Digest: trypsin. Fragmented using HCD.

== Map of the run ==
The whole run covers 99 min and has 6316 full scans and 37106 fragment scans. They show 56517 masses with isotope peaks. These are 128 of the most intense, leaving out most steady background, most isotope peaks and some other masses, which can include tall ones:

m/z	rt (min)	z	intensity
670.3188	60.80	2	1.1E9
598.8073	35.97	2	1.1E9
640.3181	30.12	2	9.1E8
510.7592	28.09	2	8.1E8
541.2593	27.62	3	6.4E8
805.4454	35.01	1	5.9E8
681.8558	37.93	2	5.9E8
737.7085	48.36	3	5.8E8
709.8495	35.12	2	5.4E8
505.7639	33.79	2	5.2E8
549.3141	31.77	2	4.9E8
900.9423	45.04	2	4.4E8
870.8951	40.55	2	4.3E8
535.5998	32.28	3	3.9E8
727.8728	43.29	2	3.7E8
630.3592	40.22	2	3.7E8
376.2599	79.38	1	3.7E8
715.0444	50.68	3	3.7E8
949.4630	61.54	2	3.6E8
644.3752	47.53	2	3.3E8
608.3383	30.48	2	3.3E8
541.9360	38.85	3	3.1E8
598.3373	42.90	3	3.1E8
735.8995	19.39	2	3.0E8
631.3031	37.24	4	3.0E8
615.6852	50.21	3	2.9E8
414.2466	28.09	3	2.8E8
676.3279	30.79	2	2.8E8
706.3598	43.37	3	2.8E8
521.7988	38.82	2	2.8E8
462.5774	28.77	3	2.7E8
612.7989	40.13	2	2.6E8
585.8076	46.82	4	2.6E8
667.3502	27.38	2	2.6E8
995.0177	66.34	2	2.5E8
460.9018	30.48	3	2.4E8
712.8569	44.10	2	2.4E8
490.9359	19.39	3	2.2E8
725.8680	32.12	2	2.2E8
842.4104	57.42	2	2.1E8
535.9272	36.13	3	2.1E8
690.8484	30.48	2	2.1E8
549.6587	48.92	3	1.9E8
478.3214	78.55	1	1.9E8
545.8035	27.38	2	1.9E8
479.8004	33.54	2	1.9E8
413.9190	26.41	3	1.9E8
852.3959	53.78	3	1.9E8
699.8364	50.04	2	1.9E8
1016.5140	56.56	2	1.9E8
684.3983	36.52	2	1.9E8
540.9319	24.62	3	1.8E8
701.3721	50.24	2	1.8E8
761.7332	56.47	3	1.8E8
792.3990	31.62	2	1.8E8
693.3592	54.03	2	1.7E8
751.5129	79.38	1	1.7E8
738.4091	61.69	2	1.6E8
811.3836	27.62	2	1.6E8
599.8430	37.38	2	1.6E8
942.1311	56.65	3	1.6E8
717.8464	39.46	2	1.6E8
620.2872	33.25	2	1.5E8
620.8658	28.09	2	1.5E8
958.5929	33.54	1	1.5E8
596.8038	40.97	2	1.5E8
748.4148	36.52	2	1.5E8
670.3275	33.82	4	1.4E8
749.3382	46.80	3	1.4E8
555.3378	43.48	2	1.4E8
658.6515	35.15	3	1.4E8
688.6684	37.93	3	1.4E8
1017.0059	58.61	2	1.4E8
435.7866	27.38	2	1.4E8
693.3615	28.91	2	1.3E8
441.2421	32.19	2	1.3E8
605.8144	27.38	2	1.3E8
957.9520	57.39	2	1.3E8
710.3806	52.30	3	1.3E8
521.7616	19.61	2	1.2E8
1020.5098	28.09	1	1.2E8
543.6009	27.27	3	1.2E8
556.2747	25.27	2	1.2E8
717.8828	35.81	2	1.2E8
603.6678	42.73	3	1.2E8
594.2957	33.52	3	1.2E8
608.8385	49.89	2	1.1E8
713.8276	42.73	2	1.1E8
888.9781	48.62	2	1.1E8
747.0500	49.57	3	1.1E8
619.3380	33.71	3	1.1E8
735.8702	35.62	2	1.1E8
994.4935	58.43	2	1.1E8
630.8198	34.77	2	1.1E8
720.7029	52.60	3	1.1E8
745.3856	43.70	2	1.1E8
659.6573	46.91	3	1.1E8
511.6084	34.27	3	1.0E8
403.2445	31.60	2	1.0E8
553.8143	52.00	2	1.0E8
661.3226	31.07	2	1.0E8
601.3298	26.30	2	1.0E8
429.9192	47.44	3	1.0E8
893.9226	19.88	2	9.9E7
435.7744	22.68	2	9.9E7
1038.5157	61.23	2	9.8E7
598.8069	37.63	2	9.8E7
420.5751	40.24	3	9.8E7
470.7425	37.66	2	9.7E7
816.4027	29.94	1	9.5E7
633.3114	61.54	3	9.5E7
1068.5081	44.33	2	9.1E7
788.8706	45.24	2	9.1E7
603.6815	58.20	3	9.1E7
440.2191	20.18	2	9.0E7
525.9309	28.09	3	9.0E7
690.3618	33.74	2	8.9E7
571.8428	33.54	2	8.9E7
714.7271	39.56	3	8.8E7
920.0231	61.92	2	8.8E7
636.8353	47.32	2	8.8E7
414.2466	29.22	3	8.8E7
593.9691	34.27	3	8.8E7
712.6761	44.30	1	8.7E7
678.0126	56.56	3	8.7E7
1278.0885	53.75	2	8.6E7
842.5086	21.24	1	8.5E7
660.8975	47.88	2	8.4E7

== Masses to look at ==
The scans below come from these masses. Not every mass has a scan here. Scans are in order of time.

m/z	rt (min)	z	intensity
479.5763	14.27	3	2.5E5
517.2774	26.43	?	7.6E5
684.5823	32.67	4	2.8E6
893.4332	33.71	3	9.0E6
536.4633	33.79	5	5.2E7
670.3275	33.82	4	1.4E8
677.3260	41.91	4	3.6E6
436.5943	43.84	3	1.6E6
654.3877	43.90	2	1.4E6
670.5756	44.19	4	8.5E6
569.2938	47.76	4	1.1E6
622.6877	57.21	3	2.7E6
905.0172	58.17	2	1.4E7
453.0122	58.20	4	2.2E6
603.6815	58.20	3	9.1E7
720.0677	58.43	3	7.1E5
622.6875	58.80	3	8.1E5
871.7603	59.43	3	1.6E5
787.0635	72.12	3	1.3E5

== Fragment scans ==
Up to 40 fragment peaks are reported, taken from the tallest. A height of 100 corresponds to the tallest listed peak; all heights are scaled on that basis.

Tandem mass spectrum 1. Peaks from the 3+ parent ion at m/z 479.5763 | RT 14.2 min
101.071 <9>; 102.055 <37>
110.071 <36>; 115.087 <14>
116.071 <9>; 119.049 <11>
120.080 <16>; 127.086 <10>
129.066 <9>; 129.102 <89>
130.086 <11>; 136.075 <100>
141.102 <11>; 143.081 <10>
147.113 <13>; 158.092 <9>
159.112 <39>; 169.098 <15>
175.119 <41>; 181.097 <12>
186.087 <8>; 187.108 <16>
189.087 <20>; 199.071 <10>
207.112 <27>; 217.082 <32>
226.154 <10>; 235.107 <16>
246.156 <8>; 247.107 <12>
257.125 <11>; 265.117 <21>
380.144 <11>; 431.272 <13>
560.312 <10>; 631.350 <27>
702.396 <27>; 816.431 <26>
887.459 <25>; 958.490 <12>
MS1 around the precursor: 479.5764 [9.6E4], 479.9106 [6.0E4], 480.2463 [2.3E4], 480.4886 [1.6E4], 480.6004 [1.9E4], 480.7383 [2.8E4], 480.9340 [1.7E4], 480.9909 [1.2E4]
Best match: VSEYAANAAEK(cam)AR, 75%
Labelled peaks: 136.075 = Y immonium | 175.119 = y1+ | 159.112 = a2+ | 102.055 = E immonium | 217.082 = int(SE) | 207.112 = int(YA-CO) | 631.350 = y5+ | 702.396 = y6+ | 816.431 = y7+ | 887.459 = y8+ | 189.087 = int(SE-CO) | 187.108 = b2+ | 235.107 = int(YA) | 169.098 = b2-H2O+ | 115.087 = int(AA-CO) | 431.272 = y3+ | 257.125 = int(AAN) | 380.144 = int(SEY) | 560.312 = y4+ | 143.081 = int(AA) | 199.071 = int(SE-H2O) | 158.092 = y1-NH3+ | 246.156 = y2+ | 186.087 = int(AN)

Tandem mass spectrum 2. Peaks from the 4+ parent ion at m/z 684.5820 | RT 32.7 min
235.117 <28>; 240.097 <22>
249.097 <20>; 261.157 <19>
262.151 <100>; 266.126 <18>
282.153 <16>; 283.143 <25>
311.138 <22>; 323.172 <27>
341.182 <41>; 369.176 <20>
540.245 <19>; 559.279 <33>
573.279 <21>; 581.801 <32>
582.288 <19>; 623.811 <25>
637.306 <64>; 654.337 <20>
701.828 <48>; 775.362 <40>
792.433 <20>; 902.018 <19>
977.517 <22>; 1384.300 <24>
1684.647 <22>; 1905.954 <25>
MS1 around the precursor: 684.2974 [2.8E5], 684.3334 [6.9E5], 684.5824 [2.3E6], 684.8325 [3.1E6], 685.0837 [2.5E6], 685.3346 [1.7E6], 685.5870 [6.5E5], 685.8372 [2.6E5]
Best match: RFYLAGNH(cam)EQEFLQYQHQQGGK, 25%; or RFYLAGNHE(cam)QEFLQYQHQQGGK, 10%
Too few site-determining ions to place the modification firmly.
Labelled peaks for the first candidate: 637.306 = b10++ | 701.828 = b11++ | 775.362 = b12++ | 573.279 = b9++ | 654.337 = y6+ | 261.157 = y3+ | 282.153 = b4-NH3++

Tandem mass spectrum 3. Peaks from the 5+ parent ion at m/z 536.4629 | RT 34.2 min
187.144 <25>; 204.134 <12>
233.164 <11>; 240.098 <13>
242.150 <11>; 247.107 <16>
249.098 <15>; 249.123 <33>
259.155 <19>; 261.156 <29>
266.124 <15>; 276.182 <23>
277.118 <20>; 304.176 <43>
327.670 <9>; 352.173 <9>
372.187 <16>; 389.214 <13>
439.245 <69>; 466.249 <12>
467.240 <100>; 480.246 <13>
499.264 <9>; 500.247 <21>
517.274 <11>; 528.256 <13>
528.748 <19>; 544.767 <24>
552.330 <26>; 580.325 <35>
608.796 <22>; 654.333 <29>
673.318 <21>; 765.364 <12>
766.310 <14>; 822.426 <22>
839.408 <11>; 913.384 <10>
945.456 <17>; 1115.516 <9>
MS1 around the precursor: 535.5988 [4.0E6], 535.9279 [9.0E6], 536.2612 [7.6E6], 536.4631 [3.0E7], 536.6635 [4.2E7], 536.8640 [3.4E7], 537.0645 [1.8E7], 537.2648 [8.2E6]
Best match: RFYLAGNHEQEFLQYQHQQGGK, 99%
Labelled peaks: 467.240 = b3+ | 439.245 = a3+ | 304.176 = b2+ | 580.325 = b4+ | 249.123 = int(EF-CO) | 654.333 = y6+ | 261.156 = y3+ | 552.330 = a4+ | 544.767 = b9++ | 276.182 = a2+ | 822.426 = b7+ | 608.796 = b10++ | 673.318 = b11++ | 500.247 = y5-NH3+ | 277.118 = int(EF) | 528.748 = y9-NH3++ | 945.456 = y8+ | 372.187 = y4-NH3+ | 266.124 = int(QH) | 480.246 = b8++ | 389.214 = y4+ | 204.134 = y2+ | 765.364 = y7-NH3+ | 517.274 = y5+ | 242.150 = int(LQ) | 327.670 = y6++

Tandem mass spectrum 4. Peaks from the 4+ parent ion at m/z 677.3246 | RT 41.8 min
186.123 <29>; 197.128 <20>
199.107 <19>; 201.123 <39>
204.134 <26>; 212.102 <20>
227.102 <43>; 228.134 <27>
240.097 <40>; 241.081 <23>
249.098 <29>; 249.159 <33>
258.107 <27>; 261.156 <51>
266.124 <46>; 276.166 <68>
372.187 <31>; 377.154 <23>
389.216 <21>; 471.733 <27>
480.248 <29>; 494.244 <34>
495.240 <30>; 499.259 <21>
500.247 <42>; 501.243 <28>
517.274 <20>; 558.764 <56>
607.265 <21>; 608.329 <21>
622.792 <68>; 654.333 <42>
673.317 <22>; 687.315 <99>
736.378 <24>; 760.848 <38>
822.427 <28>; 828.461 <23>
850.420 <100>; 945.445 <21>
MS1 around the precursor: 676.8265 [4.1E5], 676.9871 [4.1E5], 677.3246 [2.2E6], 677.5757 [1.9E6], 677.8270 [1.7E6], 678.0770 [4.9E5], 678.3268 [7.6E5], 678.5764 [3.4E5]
Against scan 3, the neutral mass is about 27.99 Da heavier. Shared peaks include that scan's y2+, y3+, y4+, y5+, y6+ and y8+. Shifted by that mass, divided by the ion's charge: scan 3's b3+ to 495.240, b7+ to 850.420, b8++ to 494.244, b9++ to 558.764, b10++ to 622.792.
Best match: (fo)-RFYLAGNHEQEFLQYQHQQGGK, 85%
Labelled peaks: 850.420 = b7+ | 687.315 = b11++ | 622.792 = b10++ | 558.764 = b9++ | 261.156 = y3+ | 266.124 = int(QH) | 654.333 = y6+ | 500.247 = y5-NH3+ | 240.097 = int(EQ-H2O) | 760.848 = b12++ | 494.244 = b8++ | 372.187 = y4-NH3+ | 495.240 = b3+ | 186.123 = y2-H2O+ | 822.427 = a7+ | 258.107 = int(EQ) | 204.134 = y2+ | 736.378 = b6+ | 389.216 = y4+ | 945.445 = y8+ | 517.274 = y5+

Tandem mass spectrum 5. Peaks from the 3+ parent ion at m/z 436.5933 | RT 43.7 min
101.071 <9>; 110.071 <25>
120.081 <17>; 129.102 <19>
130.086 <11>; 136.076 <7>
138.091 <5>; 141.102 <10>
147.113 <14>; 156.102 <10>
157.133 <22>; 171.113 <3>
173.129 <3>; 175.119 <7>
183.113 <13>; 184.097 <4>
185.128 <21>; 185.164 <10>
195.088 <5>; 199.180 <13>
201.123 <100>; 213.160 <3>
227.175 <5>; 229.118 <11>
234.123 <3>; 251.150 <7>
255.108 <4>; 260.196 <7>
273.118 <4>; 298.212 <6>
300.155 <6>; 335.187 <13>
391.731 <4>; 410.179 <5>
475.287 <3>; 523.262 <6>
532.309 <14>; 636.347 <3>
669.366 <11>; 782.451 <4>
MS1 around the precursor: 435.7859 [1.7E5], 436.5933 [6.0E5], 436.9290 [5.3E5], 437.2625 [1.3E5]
Best match: DLALILHGSQLK, 99%
Labelled peaks: 201.123 = a2+ | 110.071 = H immonium | 157.133 = int(LA-CO) | 185.128 = int(LA) | 129.102 = y1-H2O+ | 532.309 = y5+ | 147.113 = y1+ | 335.187 = y6++ | 199.180 = int(LI-CO) | 229.118 = b2+ | 669.366 = y6+ | 130.086 = y1-NH3+ | 101.071 = Q immonium | 260.196 = y2+ | 251.150 = int(LH) | 300.155 = b3+ | 298.212 = int(LAL) | 410.179 = int(HGSQ) | 195.088 = int(HG) | 227.175 = int(LI) | 782.451 = y7+ | 391.731 = y7++ | 273.118 = int(GSQ) | 255.108 = int(GSQ-H2O) | 475.287 = y4+

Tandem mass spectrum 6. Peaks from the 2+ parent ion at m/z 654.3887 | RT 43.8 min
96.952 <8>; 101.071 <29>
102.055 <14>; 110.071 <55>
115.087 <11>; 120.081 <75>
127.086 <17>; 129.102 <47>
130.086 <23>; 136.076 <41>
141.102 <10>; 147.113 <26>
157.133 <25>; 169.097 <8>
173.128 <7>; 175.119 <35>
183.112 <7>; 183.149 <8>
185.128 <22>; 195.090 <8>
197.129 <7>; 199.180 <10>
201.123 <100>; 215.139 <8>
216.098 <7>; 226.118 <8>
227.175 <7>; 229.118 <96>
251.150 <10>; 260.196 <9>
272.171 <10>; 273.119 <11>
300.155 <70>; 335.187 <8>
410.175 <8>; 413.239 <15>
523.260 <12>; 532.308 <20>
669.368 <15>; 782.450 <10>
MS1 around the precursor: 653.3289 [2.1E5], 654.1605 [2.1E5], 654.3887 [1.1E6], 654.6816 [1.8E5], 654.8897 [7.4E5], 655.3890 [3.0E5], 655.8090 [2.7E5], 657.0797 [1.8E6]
The same neutral mass as scan 5, at another charge and at about the same time. The peaks in common include that scan's b2+, b3+, y1+, y2+, y5+, y6+, y6++ and y7+.
Best match: DLALILHGSQLK, 99%
Labelled peaks: 201.123 = a2+ | 229.118 = b2+ | 300.155 = b3+ | 110.071 = H immonium | 129.102 = y1-H2O+ | 101.071 = Q immonium | 147.113 = y1+ | 157.133 = int(LA-CO) | 130.086 = y1-NH3+ | 185.128 = int(LA) | 532.308 = y5+ | 669.368 = y6+ | 413.239 = b4+ | 273.119 = int(GSQ) | 199.180 = int(LI-CO) | 251.150 = int(LH) | 782.450 = y7+ | 260.196 = y2+ | 410.175 = int(HGSQ) | 335.187 = y6++ | 216.098 = int(SQ) | 227.175 = int(LI)

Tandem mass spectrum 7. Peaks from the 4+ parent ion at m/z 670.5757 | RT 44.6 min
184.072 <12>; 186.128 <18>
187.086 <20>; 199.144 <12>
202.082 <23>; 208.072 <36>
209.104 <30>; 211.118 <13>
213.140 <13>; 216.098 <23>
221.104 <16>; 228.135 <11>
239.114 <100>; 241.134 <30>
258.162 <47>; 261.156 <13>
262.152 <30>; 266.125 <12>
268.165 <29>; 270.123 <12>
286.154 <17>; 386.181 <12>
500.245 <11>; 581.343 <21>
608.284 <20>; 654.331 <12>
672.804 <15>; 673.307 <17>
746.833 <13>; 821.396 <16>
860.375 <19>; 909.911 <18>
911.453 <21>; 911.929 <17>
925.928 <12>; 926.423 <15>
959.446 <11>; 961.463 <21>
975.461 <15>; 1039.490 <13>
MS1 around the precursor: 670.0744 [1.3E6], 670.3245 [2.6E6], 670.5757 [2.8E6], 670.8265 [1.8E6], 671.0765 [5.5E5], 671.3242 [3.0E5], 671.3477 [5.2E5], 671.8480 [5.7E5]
Best match: RFYLAGNHEQEFLQYQHQQGGK isolated at M+1, 30%
Labelled peaks: 673.307 = b11++ | 261.156 = y3+ | 654.331 = y6+ | 500.245 = y5-NH3+

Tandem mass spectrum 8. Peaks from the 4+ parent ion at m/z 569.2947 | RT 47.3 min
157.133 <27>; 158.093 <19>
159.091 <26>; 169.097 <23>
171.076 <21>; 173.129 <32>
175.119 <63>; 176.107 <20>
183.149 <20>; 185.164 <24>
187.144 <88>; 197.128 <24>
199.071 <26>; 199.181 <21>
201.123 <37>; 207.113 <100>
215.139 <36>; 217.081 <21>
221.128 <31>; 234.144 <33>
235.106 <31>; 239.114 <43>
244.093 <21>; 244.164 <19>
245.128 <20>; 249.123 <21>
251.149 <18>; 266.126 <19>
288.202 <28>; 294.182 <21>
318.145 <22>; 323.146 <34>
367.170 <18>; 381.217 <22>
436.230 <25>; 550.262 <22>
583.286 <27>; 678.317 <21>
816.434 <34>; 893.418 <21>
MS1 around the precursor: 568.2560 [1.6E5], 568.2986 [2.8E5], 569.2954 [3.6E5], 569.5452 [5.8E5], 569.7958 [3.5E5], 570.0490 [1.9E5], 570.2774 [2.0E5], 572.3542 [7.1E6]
Best match: ESITHQTNVSFTIANHLFSK, 60%
Labelled peaks: 816.434 = y7+ | 234.144 = y2+ | 199.071 = b2-H2O+ | 550.262 = b5-H2O+ | 381.217 = y3+ | 893.418 = b8-H2O+ | 217.081 = b2+ | 678.317 = b6-H2O+

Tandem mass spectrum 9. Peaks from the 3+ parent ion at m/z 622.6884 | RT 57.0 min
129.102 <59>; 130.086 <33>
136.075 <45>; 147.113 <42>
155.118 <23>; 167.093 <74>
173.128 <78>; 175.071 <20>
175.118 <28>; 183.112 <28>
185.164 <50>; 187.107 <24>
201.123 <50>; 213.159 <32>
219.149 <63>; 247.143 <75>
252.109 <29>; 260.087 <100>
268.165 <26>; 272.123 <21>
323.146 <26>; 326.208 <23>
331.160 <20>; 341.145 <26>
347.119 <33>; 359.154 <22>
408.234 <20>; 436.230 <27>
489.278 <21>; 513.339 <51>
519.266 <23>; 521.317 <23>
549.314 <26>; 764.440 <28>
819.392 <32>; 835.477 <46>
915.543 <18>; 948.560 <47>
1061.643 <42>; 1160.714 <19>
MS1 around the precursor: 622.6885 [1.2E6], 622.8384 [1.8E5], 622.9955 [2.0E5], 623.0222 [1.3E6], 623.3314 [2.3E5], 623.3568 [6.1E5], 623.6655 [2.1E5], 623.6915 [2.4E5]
Best match: LSSGDVFVILAGH(cam)PVAVK, 40%
Labelled peaks: 260.087 = int(SGD) | 173.128 = a2+ | 129.102 = y1-H2O+ | 513.339 = y5+ | 201.123 = b2+ | 948.560 = y9+ | 835.477 = y8+ | 1061.643 = y10+ | 147.113 = y1+ | 347.119 = int(SSGD) | 130.086 = y1-NH3+ | 183.112 = b2-H2O+ | 764.440 = y7+ | 436.230 = int(LAGH(cam)) | 323.146 = int(AGH(cam)) | 268.165 = int(PVA) | 359.154 = int(SGDV) | 272.123 = int(GDV) | 1160.714 = y11+

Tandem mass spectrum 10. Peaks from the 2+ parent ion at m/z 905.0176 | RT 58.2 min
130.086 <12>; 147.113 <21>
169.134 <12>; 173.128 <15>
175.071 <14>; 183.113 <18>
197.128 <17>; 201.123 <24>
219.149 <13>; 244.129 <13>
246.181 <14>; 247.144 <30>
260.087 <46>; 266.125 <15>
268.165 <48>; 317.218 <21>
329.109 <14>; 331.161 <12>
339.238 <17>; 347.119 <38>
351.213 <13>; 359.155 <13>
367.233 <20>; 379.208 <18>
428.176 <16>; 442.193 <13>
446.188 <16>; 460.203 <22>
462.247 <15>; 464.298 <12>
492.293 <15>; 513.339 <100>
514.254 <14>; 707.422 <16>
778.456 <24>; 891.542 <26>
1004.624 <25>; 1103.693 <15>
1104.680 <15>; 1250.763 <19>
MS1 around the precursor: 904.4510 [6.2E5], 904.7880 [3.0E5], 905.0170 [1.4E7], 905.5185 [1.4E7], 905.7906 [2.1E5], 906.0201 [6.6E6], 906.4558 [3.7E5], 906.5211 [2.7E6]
Best match: LSSGDVFVILAGHPVAVK, 99%
Labelled peaks: 513.339 = y5+ | 268.165 = int(PVA) | 260.087 = int(SGD) | 347.119 = int(SSGD) | 247.144 = int(VF) | 891.542 = y9+ | 1004.624 = y10+ | 201.123 = b2+ | 778.456 = y8+ | 460.203 = b5+ | 317.218 = y3+ | 147.113 = y1+ | 367.233 = int(PVAV) | 1250.763 = y12+ | 183.113 = b2-H2O+ | 379.208 = int(LAGH) | 197.128 = int(PV) | 707.422 = y7+ | 173.128 = a2+ | 266.125 = int(AGH) | 1103.693 = y11+ | 246.181 = y2+ | 175.071 = int(SS) | 219.149 = int(VF-CO) | 442.193 = b5-H2O+ | 359.155 = int(SGDV) | 169.134 = int(PV-CO) | 130.086 = y1-NH3+

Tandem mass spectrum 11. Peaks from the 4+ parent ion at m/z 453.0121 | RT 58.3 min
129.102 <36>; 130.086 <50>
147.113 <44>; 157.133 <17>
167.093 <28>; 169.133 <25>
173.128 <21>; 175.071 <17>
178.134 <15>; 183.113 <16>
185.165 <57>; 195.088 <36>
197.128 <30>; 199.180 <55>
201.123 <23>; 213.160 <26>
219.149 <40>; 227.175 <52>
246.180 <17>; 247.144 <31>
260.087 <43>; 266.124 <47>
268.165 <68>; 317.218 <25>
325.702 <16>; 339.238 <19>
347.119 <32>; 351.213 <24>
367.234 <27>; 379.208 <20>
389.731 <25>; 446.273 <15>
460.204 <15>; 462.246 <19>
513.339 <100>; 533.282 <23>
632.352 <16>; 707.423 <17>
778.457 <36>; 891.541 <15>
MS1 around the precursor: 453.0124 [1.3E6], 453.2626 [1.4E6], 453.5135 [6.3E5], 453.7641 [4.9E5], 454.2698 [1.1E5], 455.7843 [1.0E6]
The same neutral mass as scan 10, at another charge and at about the same time. The peaks in common include that scan's b5+, y1+, y2+, y3+, y5+, y7+, y8+ and y9+.
Best match: LSSGDVFVILAGHPVAVK, 99%
Labelled peaks: 513.339 = y5+ | 268.165 = int(PVA) | 130.086 = y1-NH3+ | 266.124 = int(AGH) | 147.113 = y1+ | 260.087 = int(SGD) | 129.102 = y1-H2O+ | 778.457 = y8+ | 347.119 = int(SSGD) | 367.234 = int(PVAV) | 317.218 = y3+ | 389.731 = y8++ | 201.123 = b2+ | 173.128 = a2+ | 379.208 = int(LAGH) | 707.423 = y7+ | 246.180 = y2+ | 183.113 = b2-H2O+ | 325.702 = y6++ | 446.273 = y9++ | 891.541 = y9+ | 460.204 = b5+

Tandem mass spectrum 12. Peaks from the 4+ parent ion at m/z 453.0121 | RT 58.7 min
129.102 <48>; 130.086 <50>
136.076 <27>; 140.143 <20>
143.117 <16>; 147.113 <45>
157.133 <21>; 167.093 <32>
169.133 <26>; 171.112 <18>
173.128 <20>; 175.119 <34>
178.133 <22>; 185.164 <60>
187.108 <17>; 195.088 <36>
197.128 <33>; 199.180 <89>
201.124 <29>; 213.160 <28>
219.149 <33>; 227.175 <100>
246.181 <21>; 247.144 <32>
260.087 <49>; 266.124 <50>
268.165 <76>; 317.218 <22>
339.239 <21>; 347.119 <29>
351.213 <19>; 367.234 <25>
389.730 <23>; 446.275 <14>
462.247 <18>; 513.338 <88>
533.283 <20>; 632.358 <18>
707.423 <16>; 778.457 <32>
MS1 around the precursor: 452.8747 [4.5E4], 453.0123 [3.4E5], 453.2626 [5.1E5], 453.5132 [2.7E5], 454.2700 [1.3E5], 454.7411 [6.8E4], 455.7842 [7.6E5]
Same precursor as scan 11 and at about the same time. The peaks in common include that scan's y1+, y2+, y3+, y5+, y7+, y8+, y8++ and y9++.
Best match: LSSGDVFVILAGHPVAVK, 90%
Labelled peaks: 513.338 = y5+ | 268.165 = int(PVA) | 266.124 = int(AGH) | 130.086 = y1-NH3+ | 260.087 = int(SGD) | 129.102 = y1-H2O+ | 147.113 = y1+ | 778.457 = y8+ | 201.124 = b2+ | 347.119 = int(SSGD) | 367.234 = int(PVAV) | 389.730 = y8++ | 317.218 = y3+ | 246.181 = y2+ | 173.128 = a2+ | 707.423 = y7+ | 446.275 = y9++

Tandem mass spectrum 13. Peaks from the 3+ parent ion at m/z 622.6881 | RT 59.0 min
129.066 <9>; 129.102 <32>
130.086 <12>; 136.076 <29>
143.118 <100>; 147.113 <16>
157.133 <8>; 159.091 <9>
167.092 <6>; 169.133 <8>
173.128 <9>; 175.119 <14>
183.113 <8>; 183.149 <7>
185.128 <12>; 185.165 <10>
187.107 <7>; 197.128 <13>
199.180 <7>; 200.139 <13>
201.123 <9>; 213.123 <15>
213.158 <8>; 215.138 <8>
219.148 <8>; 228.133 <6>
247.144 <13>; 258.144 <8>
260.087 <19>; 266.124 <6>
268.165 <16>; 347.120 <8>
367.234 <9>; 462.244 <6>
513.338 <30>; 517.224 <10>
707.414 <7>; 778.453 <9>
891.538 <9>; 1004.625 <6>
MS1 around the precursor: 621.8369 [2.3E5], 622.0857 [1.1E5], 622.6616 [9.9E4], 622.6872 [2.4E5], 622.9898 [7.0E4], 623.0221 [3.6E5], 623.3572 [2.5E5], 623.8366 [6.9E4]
Best match: (cam)-LSSGDVFVILAGHPVAVK, 20%; or LSSGD(cam)VFVILAGHPVAVK, 15%
Too few site-determining ions to place the modification firmly.
Labelled peaks for the first candidate: 143.118 = a1+ | 129.102 = y1-H2O+ | 513.338 = y5+ | 260.087 = int(SGD) | 147.113 = y1+ | 268.165 = int(PVA) | 130.086 = y1-NH3+ | 517.224 = b5+ | 778.453 = y8+ | 891.538 = y9+ | 367.234 = int(PVAV) | 258.144 = b2+ | 347.120 = int(SSGD) | 707.414 = y7+ | 266.124 = int(AGH) | 1004.625 = y10+

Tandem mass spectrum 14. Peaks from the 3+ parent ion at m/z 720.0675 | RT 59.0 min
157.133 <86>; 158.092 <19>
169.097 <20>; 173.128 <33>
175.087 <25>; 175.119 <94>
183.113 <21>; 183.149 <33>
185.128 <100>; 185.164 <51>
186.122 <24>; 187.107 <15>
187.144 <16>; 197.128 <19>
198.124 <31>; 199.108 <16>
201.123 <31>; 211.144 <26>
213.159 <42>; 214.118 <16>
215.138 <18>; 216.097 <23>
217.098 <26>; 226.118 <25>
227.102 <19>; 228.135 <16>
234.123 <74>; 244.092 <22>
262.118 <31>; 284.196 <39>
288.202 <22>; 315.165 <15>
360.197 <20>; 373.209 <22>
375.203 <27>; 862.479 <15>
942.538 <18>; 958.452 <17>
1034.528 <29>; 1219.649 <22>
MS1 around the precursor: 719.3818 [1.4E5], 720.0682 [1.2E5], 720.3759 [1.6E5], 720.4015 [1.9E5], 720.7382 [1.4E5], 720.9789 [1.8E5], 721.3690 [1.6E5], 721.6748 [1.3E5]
Best match: AIVIVTVNEGKGDFELLGQR, 90%
Labelled peaks: 185.128 = b2+ | 175.119 = y1+ | 157.133 = a2+ | 284.196 = b3+ | 1034.528 = y9+ | 1219.649 = y11+ | 360.197 = y3+ | 158.092 = y1-NH3+ | 862.479 = y7+ | 315.165 = int(TVN)

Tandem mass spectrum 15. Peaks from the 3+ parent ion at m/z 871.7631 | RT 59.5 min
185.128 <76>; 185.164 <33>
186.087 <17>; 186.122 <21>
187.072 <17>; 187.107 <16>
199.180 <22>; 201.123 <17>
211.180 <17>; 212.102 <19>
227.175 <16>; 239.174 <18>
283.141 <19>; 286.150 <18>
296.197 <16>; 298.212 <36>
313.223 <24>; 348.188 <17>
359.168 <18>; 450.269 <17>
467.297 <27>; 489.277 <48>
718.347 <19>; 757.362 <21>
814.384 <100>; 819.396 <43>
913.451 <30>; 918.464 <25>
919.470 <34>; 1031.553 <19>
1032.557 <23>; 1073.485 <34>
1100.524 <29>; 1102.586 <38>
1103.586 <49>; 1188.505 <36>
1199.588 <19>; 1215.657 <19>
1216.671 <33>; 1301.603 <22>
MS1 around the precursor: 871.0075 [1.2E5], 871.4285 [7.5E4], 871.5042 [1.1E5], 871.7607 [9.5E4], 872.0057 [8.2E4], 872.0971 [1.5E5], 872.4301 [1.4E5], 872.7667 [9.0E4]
Best match: VKEETGGQGVDVILDC(cam)VGGSYFQR, 90%
Labelled peaks: 814.384 = y7+ | 1188.505 = y10+ | 1073.485 = y9+ | 913.451 = y8+ | 1100.524 = b11+ | 1301.603 = y11+ | 757.362 = y6+ | 1199.588 = b12+ | 286.150 = y2-NH3+

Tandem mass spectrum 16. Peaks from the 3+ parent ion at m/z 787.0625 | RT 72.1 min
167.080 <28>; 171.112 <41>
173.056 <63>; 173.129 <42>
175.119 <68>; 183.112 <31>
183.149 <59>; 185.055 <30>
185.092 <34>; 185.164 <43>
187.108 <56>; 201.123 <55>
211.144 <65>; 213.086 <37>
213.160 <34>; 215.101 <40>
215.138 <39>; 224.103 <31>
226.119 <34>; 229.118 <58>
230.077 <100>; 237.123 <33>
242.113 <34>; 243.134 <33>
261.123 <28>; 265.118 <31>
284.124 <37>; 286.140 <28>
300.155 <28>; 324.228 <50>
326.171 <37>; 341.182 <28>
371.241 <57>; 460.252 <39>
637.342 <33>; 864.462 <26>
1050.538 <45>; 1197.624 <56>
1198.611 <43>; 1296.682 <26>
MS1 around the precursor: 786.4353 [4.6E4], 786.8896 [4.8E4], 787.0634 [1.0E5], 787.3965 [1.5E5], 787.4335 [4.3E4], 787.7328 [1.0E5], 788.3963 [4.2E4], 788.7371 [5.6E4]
Best match: DGGIDVIETYVFWNLHEPVR, 45%; or DGGLDVIETYVFWNLHEPVR, 45%
The I/L forms fit the peaks equally well.
Labelled peaks for the first candidate: 230.077 = b3+ | 175.119 = y1+ | 173.056 = b2+ | 371.241 = y3+ | 1197.624 = y9+ | 1050.538 = y8+ | 326.171 = int(EPV) | 637.342 = y5+ | 286.140 = int(GID) | 1296.682 = y10+ | 864.462 = y7+

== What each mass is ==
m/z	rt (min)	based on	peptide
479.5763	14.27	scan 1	VSEYAANAAEK(cam)AR (uncertain)
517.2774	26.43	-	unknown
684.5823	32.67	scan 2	RFYLAGNH(cam)EQEFLQYQHQQGGK (only a guess)
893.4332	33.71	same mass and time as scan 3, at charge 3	RFYLAGNHEQEFLQYQHQQGGK
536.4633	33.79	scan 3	RFYLAGNHEQEFLQYQHQQGGK
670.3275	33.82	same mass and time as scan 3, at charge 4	RFYLAGNHEQEFLQYQHQQGGK
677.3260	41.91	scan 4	(fo)-RFYLAGNHEQEFLQYQHQQGGK
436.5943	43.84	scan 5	DLALILHGSQLK
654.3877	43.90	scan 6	DLALILHGSQLK
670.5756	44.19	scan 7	RFYLAGNHEQEFLQYQHQQGGK isolated at M+1 (only a guess)
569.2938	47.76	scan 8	ESITHQTNVSFTIANHLFSK (uncertain)
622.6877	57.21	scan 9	LSSGDVFVILAGH(cam)PVAVK (only a guess)
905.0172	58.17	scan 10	LSSGDVFVILAGHPVAVK
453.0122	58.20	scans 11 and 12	LSSGDVFVILAGHPVAVK
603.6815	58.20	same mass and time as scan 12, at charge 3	LSSGDVFVILAGHPVAVK
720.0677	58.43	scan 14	AIVIVTVNEGKGDFELLGQR
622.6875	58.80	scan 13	(cam)-LSSGDVFVILAGHPVAVK (only a guess)
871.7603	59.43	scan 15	VKEETGGQGVDVILDC(cam)VGGSYFQR
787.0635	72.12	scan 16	DGGIDVIETYVFWNLHEPVR (I or L uncertain)